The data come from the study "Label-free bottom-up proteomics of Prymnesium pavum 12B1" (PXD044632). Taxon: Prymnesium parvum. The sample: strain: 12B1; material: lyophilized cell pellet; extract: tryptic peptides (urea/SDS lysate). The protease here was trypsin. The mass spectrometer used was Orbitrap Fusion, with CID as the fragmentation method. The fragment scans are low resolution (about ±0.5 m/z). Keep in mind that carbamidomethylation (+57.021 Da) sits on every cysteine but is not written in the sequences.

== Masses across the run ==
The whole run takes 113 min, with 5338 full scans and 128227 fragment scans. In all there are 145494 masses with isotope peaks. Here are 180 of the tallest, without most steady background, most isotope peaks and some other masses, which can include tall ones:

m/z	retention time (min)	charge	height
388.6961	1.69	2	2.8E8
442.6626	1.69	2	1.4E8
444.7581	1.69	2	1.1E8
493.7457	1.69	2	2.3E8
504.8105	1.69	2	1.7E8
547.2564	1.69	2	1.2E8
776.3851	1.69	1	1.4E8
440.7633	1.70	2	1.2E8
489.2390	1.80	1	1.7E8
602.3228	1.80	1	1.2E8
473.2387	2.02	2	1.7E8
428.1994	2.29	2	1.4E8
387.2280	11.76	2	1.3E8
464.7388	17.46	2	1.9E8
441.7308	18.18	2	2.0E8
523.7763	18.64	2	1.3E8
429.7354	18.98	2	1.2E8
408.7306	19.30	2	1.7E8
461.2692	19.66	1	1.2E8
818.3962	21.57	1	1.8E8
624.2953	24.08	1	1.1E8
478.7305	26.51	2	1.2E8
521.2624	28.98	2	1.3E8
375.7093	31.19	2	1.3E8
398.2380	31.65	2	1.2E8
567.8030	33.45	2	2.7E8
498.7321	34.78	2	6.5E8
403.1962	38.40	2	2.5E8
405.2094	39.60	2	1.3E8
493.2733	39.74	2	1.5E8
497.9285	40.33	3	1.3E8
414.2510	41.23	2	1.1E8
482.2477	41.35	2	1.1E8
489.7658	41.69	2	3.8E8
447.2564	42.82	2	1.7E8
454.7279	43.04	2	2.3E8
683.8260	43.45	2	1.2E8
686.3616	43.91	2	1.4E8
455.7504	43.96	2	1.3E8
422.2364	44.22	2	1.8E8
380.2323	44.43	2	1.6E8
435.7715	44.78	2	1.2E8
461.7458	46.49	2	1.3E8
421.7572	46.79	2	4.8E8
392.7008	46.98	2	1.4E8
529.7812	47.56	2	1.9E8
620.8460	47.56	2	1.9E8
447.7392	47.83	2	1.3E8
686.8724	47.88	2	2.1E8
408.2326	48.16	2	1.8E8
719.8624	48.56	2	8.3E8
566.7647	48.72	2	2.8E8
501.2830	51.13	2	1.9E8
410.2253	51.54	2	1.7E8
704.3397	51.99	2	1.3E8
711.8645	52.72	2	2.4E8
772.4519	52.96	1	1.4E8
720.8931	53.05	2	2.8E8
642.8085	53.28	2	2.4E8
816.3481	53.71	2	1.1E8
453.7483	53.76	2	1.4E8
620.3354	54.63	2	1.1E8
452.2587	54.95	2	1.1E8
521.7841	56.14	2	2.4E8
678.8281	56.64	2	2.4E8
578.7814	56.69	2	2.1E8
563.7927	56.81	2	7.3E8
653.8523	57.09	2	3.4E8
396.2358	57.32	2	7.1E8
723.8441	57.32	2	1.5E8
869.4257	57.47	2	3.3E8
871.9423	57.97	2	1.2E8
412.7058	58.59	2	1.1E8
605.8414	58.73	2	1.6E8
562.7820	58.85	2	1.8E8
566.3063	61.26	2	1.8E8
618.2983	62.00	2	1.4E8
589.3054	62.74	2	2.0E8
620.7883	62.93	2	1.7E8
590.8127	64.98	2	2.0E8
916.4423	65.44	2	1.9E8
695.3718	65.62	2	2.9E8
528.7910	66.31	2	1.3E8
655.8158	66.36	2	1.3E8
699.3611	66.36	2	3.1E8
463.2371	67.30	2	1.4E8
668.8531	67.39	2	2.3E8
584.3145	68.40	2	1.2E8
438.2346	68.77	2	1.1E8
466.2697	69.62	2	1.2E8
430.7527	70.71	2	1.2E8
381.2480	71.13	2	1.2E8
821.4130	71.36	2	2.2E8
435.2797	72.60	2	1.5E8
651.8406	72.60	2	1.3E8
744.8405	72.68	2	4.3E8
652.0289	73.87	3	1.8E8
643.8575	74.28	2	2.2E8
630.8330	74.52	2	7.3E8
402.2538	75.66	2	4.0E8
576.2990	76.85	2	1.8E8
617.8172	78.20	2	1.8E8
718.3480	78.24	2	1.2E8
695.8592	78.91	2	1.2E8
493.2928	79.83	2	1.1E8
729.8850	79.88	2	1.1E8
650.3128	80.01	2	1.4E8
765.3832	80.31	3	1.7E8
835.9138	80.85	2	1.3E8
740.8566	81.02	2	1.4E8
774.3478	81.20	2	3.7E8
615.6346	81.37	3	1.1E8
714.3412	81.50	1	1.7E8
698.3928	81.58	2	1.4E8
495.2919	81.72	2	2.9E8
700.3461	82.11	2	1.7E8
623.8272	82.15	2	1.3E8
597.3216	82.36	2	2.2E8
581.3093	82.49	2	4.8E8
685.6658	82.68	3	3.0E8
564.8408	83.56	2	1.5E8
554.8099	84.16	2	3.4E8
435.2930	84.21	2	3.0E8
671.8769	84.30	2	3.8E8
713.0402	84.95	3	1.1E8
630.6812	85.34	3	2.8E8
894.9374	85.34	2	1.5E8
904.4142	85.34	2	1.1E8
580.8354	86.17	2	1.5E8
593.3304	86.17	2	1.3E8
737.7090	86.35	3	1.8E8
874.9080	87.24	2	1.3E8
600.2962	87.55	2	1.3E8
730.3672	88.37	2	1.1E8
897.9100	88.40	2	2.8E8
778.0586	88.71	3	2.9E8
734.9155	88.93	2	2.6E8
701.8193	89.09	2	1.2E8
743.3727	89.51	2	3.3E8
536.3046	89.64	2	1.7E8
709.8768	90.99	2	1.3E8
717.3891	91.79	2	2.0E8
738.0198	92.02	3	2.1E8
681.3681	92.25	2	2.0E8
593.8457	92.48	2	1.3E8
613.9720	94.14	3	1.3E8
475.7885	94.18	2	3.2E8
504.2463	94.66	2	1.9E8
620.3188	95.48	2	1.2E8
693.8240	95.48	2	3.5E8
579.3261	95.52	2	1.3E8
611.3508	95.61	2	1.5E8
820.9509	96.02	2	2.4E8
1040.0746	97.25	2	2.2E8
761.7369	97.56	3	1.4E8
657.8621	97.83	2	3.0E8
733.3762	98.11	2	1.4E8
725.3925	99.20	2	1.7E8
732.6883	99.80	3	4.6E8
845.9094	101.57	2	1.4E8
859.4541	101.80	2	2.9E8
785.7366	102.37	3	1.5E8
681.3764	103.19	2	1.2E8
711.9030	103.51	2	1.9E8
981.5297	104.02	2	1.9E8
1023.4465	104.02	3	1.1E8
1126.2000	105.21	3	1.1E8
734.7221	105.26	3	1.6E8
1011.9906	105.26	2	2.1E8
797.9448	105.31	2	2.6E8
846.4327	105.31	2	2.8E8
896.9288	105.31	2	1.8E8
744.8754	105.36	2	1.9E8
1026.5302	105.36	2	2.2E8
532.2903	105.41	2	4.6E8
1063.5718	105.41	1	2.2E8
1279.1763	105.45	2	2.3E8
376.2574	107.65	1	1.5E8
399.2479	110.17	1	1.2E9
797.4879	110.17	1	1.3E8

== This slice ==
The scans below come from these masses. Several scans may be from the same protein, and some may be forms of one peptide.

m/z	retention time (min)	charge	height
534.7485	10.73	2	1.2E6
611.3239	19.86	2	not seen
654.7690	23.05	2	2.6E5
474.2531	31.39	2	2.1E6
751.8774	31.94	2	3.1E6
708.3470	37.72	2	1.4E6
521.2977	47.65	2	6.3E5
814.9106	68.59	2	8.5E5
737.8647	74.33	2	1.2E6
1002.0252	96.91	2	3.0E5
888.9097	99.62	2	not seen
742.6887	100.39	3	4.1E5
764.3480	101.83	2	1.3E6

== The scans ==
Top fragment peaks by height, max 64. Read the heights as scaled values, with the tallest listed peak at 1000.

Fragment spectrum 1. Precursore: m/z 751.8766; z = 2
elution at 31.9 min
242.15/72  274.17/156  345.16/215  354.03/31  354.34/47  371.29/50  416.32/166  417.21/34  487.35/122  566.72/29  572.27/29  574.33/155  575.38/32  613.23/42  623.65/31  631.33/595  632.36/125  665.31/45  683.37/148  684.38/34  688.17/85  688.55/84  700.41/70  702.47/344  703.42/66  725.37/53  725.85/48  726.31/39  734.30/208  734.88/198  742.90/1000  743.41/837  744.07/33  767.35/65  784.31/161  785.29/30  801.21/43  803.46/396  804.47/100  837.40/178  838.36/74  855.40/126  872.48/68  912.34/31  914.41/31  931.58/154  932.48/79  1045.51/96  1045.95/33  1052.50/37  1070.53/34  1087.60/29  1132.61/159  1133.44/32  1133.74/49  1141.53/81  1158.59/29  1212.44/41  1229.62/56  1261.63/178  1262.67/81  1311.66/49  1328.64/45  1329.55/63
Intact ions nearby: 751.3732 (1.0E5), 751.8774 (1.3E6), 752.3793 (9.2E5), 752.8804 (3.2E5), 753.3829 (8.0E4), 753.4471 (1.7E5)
Peptide candidates:
- QLESNQTAGSAAAVR	99%
Protein: Kinesin motor domain-containing protein (AB1Y20_009661, A0AB34K2N5)
Annotation:
m/z 274.17: y2
m/z 345.16: y3
m/z 416.32: y4
m/z 487.35: y5
m/z 574.33: y6
m/z 631.33: y7
m/z 702.47: y8
m/z 803.46: y9
m/z 931.58: y10
m/z 1045.51: y11
m/z 1132.61: y12
m/z 566.72: y12^2
m/z 1261.63: y13
m/z 688.17: y14^2
m/z 242.15: b2
m/z 371.29: b3
m/z 572.27: b5
m/z 700.41: b6
m/z 872.48: b8
m/z 1087.60: b11
m/z 1158.59: b12
m/z 1229.62: b13
m/z 1328.64: b14
m/z 914.41: y10-NH3
m/z 683.37: b6-NH3
m/z 784.31: b7-NH3
m/z 855.40: b8-NH3
m/z 912.34: b9-NH3
m/z 1070.53: b11-NH3
m/z 1141.53: b12-NH3
m/z 1311.66: b14-NH3
m/z 742.90: p-H2O^2
m/z 417.21: y4 iso1
m/z 575.38: y6 iso1
m/z 632.36: y7 iso1
m/z 703.42: y8 iso1
m/z 785.29: b7-NH3 iso1
m/z 804.47: y9 iso1
m/z 932.48: y10 iso1
m/z 1133.44: y12 iso1
m/z 1262.67: y13 iso1

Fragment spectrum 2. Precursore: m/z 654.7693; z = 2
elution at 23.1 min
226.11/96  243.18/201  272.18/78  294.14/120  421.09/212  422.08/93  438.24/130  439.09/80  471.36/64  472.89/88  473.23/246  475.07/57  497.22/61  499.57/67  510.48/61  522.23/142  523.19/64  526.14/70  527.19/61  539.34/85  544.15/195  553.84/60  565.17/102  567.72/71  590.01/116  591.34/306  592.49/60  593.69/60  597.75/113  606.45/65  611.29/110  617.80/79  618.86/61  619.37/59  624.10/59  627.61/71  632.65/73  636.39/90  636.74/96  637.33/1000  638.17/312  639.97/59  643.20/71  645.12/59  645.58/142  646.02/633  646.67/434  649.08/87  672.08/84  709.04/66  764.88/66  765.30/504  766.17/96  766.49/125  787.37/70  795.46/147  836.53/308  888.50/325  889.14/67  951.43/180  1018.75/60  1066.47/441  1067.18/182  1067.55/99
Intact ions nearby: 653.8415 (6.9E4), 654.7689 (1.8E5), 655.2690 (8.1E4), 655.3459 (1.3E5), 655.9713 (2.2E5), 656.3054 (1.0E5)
Peptide candidates:
- NQDDAGADDIM(ox)K	99%
Protein: Kinesin motor domain-containing protein (AB1Y20_009661, A0AB34K2N5)
Annotation:
m/z 294.14: y2
m/z 522.23: y4
m/z 637.33: y5
m/z 765.30: y7
m/z 836.53: y8
m/z 951.43: y9
m/z 1066.47: y10
m/z 597.75: y11^2
m/z 243.18: b2
m/z 473.23: b4
m/z 544.15: b5
m/z 787.37: b8
m/z 619.37: y5-H2O
m/z 226.11: b2-NH3
m/z 526.14: b5-H2O
m/z 646.02: p-H2O^2
m/z 646.67: p-NH3^2
m/z 523.19: y4 iso1
m/z 638.17: y5 iso1
m/z 766.17: y7 iso1

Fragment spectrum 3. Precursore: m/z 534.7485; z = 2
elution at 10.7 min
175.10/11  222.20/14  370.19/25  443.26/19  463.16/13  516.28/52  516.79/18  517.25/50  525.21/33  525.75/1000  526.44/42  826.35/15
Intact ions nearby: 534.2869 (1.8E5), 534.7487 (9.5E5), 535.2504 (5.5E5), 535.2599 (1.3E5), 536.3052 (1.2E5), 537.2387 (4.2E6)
Peptide candidates: not identified

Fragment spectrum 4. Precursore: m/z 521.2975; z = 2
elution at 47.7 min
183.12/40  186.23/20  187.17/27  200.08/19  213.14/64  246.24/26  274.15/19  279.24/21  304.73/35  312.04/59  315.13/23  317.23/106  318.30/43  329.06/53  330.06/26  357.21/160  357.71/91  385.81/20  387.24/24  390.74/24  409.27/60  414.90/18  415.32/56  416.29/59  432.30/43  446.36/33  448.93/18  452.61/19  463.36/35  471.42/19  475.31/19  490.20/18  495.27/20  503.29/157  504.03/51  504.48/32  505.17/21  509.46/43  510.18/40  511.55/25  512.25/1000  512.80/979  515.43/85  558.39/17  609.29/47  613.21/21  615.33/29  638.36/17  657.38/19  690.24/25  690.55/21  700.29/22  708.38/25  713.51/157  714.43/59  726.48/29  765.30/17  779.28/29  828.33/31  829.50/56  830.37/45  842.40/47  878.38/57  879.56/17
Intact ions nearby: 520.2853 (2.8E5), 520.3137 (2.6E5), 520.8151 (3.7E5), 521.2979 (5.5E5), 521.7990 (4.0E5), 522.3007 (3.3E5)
Peptide candidates:
- QAEPLSVAVK	99%
Protein: Protein kinase domain-containing protein (AB1Y20_006537, A0AB34IXZ5)
Annotation:
m/z 246.24: y2
m/z 317.23: y3
m/z 416.29: y4
m/z 503.29: y5
m/z 713.51: y7
m/z 357.21: y7^2
m/z 842.40: y8
m/z 329.06: b3
m/z 183.12: b2-NH3
m/z 312.04: b3-NH3
m/z 409.27: b4-NH3
m/z 609.29: b6-NH3
m/z 708.38: b7-NH3
m/z 878.38: b9-NH3
m/z 512.25: p-H2O^2
m/z 714.43: y7 iso1
m/z 879.56: b9-NH3 iso1

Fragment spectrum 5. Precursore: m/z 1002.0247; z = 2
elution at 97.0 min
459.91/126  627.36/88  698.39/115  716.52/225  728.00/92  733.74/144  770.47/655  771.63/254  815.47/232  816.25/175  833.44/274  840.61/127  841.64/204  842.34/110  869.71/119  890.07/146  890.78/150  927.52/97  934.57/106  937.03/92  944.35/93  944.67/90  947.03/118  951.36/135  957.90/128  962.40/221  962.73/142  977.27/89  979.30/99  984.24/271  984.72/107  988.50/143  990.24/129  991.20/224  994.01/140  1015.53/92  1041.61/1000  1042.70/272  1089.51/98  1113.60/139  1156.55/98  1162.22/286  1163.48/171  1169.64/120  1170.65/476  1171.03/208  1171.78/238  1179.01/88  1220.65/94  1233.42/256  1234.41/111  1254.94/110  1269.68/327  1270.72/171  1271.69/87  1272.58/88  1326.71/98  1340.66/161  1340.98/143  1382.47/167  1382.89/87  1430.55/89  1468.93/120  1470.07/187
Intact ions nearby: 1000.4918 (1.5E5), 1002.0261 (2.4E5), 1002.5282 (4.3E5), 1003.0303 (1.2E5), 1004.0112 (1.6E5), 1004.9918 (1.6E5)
Peptide candidates:
- GTTQFGAAVEPTSLNLLQR	90%
Protein: Alpha/beta hydrolase fold-3 domain-containing protein (AB1Y20_002913, A0AB34J9C6)
Annotation:
m/z 944.67: y8
m/z 1041.61: y9
m/z 1170.65: y10
m/z 1269.68: y11
m/z 1340.66: y12
m/z 1468.93: y14
m/z 833.44: b9
m/z 962.40: b10
m/z 927.52: y8-NH3
m/z 815.47: b9-H2O
m/z 944.35: b10-H2O
m/z 1042.70: y9 iso1
m/z 1270.72: y11 iso1

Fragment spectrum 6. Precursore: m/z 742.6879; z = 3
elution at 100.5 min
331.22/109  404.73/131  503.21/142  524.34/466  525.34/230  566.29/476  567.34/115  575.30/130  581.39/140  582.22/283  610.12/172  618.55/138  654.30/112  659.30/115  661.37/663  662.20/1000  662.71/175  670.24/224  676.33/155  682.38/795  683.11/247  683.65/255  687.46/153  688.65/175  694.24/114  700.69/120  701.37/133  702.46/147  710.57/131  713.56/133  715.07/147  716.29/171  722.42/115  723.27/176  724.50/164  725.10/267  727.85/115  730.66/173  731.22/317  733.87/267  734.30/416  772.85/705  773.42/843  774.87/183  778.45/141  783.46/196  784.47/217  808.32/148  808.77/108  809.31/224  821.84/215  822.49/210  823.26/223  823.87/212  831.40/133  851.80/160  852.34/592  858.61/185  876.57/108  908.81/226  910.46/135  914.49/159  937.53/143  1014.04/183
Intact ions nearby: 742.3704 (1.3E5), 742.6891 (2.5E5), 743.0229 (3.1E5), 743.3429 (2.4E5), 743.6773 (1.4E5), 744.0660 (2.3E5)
Peptide candidates:
- AEPLLGTPYTCSQFPNFQR	90%
Protein: Inositol-pentakisphosphate 2-kinase (AB1Y20_010248, A0AB34K7F4)
Annotation:
m/z 661.37: y5
m/z 808.32: y6
m/z 772.85: y12^2
m/z 852.34: y14^2
m/z 524.34: b5
m/z 581.39: b6
m/z 682.38: b7
m/z 783.46: b14^2

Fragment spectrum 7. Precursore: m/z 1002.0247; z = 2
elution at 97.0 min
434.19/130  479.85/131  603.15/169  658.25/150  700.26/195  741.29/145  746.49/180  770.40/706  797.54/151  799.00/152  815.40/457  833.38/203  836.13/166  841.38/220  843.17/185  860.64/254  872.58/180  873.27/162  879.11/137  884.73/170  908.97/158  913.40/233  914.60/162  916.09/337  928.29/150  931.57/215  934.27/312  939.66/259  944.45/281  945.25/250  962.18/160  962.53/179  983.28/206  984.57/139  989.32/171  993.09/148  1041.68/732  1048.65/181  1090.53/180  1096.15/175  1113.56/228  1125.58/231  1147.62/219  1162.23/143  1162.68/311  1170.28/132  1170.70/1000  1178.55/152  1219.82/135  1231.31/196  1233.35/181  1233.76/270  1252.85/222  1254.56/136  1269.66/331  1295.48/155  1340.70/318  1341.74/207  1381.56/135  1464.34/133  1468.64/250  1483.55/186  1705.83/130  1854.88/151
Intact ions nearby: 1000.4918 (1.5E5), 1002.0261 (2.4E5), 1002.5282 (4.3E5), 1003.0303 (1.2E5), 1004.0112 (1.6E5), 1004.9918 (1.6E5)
The same precursor as scan 5 and at about the same time. Shared peaks include that scan's b9, b10, y9, y10, y11, y12 and y14.
Peptide candidates:
- GTTQFGAAVEPTSLNLLQR	90%
Protein: Alpha/beta hydrolase fold-3 domain-containing protein (AB1Y20_002913, A0AB34J9C6)
Annotation:
m/z 1041.68: y9
m/z 1170.70: y10
m/z 1269.66: y11
m/z 1340.70: y12
m/z 1468.64: y14
m/z 872.58: y16^2
m/z 833.38: b9
m/z 962.53: b10
m/z 815.40: b9-H2O
m/z 944.45: y8 or b10-H2O
m/z 993.09: p-H2O^2
m/z 1341.74: y12 iso1

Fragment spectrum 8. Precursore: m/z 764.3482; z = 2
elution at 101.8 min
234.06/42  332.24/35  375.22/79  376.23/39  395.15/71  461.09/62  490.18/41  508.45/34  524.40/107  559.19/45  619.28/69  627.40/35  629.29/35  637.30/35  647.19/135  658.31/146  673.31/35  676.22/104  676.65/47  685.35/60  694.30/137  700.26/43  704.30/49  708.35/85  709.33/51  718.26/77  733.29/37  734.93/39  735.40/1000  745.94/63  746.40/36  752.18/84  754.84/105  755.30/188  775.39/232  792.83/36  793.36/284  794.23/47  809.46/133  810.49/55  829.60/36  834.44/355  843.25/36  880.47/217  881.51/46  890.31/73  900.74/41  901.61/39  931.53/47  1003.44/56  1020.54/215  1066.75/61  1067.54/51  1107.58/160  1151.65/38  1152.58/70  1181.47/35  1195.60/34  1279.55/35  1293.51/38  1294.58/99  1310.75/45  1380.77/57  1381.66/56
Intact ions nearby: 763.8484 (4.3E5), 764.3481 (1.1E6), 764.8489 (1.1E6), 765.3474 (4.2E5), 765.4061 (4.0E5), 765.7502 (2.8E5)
Peptide candidates:
- SFDASWVPCMISK	99%
Protein: Kinesin motor domain-containing protein (AB1Y20_009661, A0AB34K2N5)
Annotation:
m/z 234.06: y2
m/z 735.40: y6
m/z 834.44: y7
m/z 1020.54: y8
m/z 1107.58: y9
m/z 647.19: y11^2
m/z 694.30: b6
m/z 793.36: b7
m/z 890.31: b8
m/z 1181.47: b10
m/z 1294.58: b11
m/z 1381.66: b12
m/z 718.26: y6-NH3
m/z 1003.44: y8-NH3
m/z 332.24: b3-H2O
m/z 490.18: b5-H2O
m/z 676.22: b6-H2O
m/z 775.39: b7-H2O
m/z 755.30: p-H2O^2
m/z 794.23: b7 iso1

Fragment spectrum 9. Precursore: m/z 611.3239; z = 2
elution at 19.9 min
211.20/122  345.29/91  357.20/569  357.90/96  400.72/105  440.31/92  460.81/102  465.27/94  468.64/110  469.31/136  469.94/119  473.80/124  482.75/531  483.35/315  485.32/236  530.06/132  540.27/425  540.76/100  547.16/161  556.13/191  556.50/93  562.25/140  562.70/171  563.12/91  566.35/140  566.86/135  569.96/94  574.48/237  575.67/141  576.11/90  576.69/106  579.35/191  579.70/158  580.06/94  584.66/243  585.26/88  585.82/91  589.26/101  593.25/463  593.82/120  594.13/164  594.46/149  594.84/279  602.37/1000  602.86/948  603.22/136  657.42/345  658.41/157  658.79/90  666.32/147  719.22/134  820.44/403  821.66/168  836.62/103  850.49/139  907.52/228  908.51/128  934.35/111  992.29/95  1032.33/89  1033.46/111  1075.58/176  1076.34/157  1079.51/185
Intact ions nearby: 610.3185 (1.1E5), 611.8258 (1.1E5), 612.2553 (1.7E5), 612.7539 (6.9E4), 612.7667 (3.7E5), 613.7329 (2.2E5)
Peptide candidates:
- AADGSYTAKPIK	99%
Protein: RING-type E3 ubiquitin transferase (AB1Y20_003868, A0AB34J660)
Annotation:
m/z 357.20: y3
m/z 485.32: y4
m/z 556.50: y5
m/z 657.42: y6
m/z 820.44: y7
m/z 907.52: y8
m/z 482.75: y9^2
m/z 1079.51: y10
m/z 540.27: y10^2
m/z 666.32: b7
m/z 1075.58: b11
m/z 547.16: b6-H2O
m/z 719.22: b8-H2O
m/z 602.37: p-H2O^2
m/z 658.41: y6 iso1
m/z 908.51: y8 iso1

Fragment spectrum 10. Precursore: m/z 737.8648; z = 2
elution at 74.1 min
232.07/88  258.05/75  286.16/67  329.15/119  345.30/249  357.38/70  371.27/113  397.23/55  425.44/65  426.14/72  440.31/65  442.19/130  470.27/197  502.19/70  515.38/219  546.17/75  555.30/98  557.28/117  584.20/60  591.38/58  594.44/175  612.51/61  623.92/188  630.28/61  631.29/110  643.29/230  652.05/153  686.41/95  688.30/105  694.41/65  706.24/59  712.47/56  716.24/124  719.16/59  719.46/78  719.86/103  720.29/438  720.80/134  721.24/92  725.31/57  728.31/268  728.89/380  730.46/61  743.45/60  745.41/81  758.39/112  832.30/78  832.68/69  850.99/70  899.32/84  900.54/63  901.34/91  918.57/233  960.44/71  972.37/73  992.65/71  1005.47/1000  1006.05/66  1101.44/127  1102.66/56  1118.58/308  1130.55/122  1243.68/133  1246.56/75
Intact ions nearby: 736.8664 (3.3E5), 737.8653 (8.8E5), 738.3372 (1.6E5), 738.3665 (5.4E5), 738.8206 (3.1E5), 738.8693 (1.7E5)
Peptide candidates:
- VEGAISCDGAGLLGR	99%
Protein: Inositol-pentakisphosphate 2-kinase (AB1Y20_010248, A0AB34K7F4)
Annotation:
m/z 232.07: y2
m/z 345.30: y3
m/z 515.38: y5
m/z 643.29: y7
m/z 758.39: y8
m/z 918.57: y9
m/z 1005.47: y10
m/z 1118.58: y11
m/z 1246.56: y13
m/z 623.92: y13^2
m/z 688.30: y14^2
m/z 286.16: b3
m/z 470.27: b5
m/z 557.28: b6
m/z 832.30: b8
m/z 960.44: b10
m/z 1130.55: b12
m/z 1243.68: b13
m/z 440.31: y4-H2O
m/z 901.34: y9-NH3
m/z 329.15: a4
m/z 442.19: a5
m/z 728.89: p-H2O^2

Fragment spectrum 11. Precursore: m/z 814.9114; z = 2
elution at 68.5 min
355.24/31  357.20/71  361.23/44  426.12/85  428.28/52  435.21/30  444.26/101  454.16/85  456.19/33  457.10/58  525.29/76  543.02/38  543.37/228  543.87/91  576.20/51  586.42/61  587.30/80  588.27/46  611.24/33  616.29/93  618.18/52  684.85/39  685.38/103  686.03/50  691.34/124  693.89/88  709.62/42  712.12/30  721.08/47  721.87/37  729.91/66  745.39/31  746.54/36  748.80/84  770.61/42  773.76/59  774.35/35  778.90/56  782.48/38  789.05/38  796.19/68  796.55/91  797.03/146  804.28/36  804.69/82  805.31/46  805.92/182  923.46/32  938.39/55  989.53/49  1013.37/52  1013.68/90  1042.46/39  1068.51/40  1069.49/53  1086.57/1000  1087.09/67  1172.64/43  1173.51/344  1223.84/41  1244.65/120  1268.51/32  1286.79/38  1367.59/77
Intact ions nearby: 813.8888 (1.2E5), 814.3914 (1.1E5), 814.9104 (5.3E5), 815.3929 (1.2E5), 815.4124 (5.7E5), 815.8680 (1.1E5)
Peptide candidates:
- GLVDASPGQLDSGAVSR	99%
Protein: Protein kinase domain-containing protein (AB1Y20_006537, A0AB34IXZ5)
Annotation:
m/z 361.23: y3
m/z 576.20: y6
m/z 691.34: y7
m/z 804.69: y8
m/z 989.53: y10
m/z 1086.57: y11
m/z 543.87: y11^2
m/z 1173.51: y12
m/z 587.30: y12^2
m/z 1244.65: y13
m/z 729.91: y15^2
m/z 456.19: b5
m/z 543.37: b6
m/z 938.39: b10
m/z 1268.51: b14
m/z 1367.59: b15
m/z 1068.51: y11-H2O
m/z 1069.49: y11-NH3
m/z 525.29: b6-H2O
m/z 357.20: a4
m/z 428.28: a5
m/z 805.92: p-H2O^2

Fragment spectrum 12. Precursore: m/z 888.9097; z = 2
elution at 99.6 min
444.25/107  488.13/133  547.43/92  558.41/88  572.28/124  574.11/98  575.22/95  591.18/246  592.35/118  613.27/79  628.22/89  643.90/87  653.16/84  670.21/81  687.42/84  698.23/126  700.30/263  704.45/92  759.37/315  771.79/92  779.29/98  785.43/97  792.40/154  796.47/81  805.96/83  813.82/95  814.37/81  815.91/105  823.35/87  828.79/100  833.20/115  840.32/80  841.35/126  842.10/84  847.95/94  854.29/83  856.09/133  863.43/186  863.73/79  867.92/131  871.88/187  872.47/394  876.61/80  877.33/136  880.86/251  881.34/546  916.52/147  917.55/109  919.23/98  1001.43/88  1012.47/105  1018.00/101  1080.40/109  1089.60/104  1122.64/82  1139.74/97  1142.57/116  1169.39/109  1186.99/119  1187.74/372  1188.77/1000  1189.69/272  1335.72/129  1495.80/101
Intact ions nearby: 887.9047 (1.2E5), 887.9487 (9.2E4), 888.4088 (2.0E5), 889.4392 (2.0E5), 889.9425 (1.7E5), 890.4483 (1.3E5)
Peptide candidates: no confident match

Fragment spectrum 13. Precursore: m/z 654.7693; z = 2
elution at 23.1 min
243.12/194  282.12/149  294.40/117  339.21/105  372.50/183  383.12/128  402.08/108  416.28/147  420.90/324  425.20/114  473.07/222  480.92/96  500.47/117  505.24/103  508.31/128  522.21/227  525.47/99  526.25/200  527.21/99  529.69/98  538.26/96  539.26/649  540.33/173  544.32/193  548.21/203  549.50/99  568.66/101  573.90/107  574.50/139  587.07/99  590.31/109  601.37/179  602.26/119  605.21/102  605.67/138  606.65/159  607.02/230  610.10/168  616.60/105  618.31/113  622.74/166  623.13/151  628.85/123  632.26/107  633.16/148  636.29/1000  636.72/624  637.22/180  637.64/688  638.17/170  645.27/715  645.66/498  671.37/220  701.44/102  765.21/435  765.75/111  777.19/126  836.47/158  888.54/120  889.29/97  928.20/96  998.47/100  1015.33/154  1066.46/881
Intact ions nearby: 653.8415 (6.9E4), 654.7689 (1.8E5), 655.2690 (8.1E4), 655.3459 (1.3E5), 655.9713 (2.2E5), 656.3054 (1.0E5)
Same precursor as scan 2 and at about the same time. Recurring here: scan 2's b2, b4, b5, y4, y5, y7, y8 and y10.
Peptide candidates:
- NQDDAGADDIM(ox)K	99%
Protein: Kinesin motor domain-containing protein (AB1Y20_009661, A0AB34K2N5)
Annotation:
m/z 522.21: y4
m/z 637.64: y5
m/z 765.21: y7
m/z 836.47: y8
m/z 1066.46: y10
m/z 243.12: b2
m/z 473.07: b4
m/z 544.32: b5
m/z 601.37: b6
m/z 1015.33: b10
m/z 505.24: y4-NH3
m/z 526.25: b5-H2O
m/z 998.47: b10-NH3
m/z 645.66: p-H2O^2

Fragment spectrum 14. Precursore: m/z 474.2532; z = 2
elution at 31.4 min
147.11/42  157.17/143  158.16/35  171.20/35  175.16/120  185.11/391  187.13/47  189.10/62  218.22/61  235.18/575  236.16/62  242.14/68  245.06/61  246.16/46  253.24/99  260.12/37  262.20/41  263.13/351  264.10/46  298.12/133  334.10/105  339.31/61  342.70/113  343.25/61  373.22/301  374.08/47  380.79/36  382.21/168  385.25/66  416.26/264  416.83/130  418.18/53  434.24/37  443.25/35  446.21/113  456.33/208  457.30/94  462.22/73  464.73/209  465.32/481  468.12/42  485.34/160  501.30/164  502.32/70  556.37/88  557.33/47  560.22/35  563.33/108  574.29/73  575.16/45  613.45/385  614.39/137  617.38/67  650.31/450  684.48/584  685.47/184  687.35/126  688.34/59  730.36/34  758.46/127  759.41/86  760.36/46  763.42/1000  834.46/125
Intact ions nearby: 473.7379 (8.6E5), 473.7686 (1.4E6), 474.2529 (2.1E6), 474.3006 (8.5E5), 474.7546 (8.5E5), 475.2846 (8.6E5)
Peptide candidates:
- LALSSEEAK	99%
Protein: Inositol-pentakisphosphate 2-kinase (AB1Y20_010248, A0AB34K7F4)
Annotation:
m/z 147.11: y1
m/z 218.22: y2
m/z 563.33: y5
m/z 650.31: y6
m/z 763.42: y7
m/z 382.21: y7^2
m/z 834.46: y8
m/z 185.11: b2
m/z 298.12: b3
m/z 385.25: b4
m/z 730.36: b7
m/z 157.17: a2
m/z 465.32: p-H2O^2

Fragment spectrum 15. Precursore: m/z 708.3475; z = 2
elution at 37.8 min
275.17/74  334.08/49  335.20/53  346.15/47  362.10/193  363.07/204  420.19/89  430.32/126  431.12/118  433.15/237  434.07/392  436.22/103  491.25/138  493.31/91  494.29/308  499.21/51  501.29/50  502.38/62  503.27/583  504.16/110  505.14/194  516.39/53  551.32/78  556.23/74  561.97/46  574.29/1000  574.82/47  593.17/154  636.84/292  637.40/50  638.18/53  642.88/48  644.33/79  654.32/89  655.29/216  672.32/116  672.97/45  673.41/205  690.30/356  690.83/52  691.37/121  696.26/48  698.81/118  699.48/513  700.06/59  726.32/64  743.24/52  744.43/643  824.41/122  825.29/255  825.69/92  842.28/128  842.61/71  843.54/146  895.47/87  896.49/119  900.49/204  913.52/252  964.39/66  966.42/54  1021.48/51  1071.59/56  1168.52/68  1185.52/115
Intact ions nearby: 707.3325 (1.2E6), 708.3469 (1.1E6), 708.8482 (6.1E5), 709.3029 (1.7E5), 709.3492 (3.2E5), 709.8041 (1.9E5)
Peptide candidates:
- MVNGNGVAVAPDGSK	99%
Protein: Kinesin motor domain-containing protein (AB1Y20_009661, A0AB34K2N5)
Annotation:
m/z 503.27: y5
m/z 574.29: y6
m/z 673.41: y7
m/z 744.43: y8
m/z 843.54: y9
m/z 900.49: y10
m/z 1071.59: y12
m/z 1185.52: y13
m/z 642.88: y14^2
m/z 516.39: b5
m/z 672.32: b7
m/z 743.24: b8
m/z 913.52: b10
m/z 1168.52: y13-NH3
m/z 499.21: b5-NH3
m/z 556.23: b6-NH3
m/z 654.32: b7-H2O
m/z 655.29: b7-NH3
m/z 824.41: b9-H2O
m/z 895.47: b10-H2O
m/z 896.49: b10-NH3
m/z 644.33: a7
m/z 699.48: p-H2O^2
m/z 504.16: y5 iso1

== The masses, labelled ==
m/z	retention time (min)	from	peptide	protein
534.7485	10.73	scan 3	not assigned	-
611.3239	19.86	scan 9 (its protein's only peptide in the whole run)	AADGSYTAKPIK	RING-type E3 ubiquitin transferase (A0AB34J660) (rests on one peptide)
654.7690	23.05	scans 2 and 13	NQDDAGADDIM(ox)K	Kinesin motor domain-containing protein (A0AB34K2N5)
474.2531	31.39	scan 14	LALSSEEAK	Inositol-pentakisphosphate 2-kinase (A0AB34K7F4)
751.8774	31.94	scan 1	QLESNQTAGSAAAVR	Kinesin motor domain-containing protein (A0AB34K2N5)
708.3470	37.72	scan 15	MVNGNGVAVAPDGSK	Kinesin motor domain-containing protein (A0AB34K2N5)
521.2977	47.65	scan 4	QAEPLSVAVK	Protein kinase domain-containing protein (A0AB34IXZ5)
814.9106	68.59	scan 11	GLVDASPGQLDSGAVSR	Protein kinase domain-containing protein (A0AB34IXZ5)
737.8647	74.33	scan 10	VEGAISCDGAGLLGR	Inositol-pentakisphosphate 2-kinase (A0AB34K7F4)
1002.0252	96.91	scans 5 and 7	GTTQFGAAVEPTSLNLLQR	Alpha/beta hydrolase fold-3 domain-containing protein (A0AB34J9C6)
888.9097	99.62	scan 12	not assigned	-
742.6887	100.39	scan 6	AEPLLGTPYTCSQFPNFQR	Inositol-pentakisphosphate 2-kinase (A0AB34K7F4)
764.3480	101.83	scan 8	SFDASWVPCMISK	Kinesin motor domain-containing protein (A0AB34K2N5)

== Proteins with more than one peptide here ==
- Scans 1, 2, 8, 13 and 15: 4 peptides of Kinesin motor domain-containing protein (AB1Y20_009661, A0AB34K2N5). These scans cover residues 1353-1365, 1478-1489, 1584-1598 and 1611-1625 of its 1630 residues.
- Scans 4 and 11: 2 peptides of Protein kinase domain-containing protein (AB1Y20_006537, A0AB34IXZ5). These scans cover residues 68-84 and 306-315 of its 594 residues.
- Scans 6, 10 and 14: 3 peptides of Inositol-pentakisphosphate 2-kinase (AB1Y20_010248, A0AB34K7F4). These scans cover residues 29-47, 179-193 and 201-209 of its 232 residues.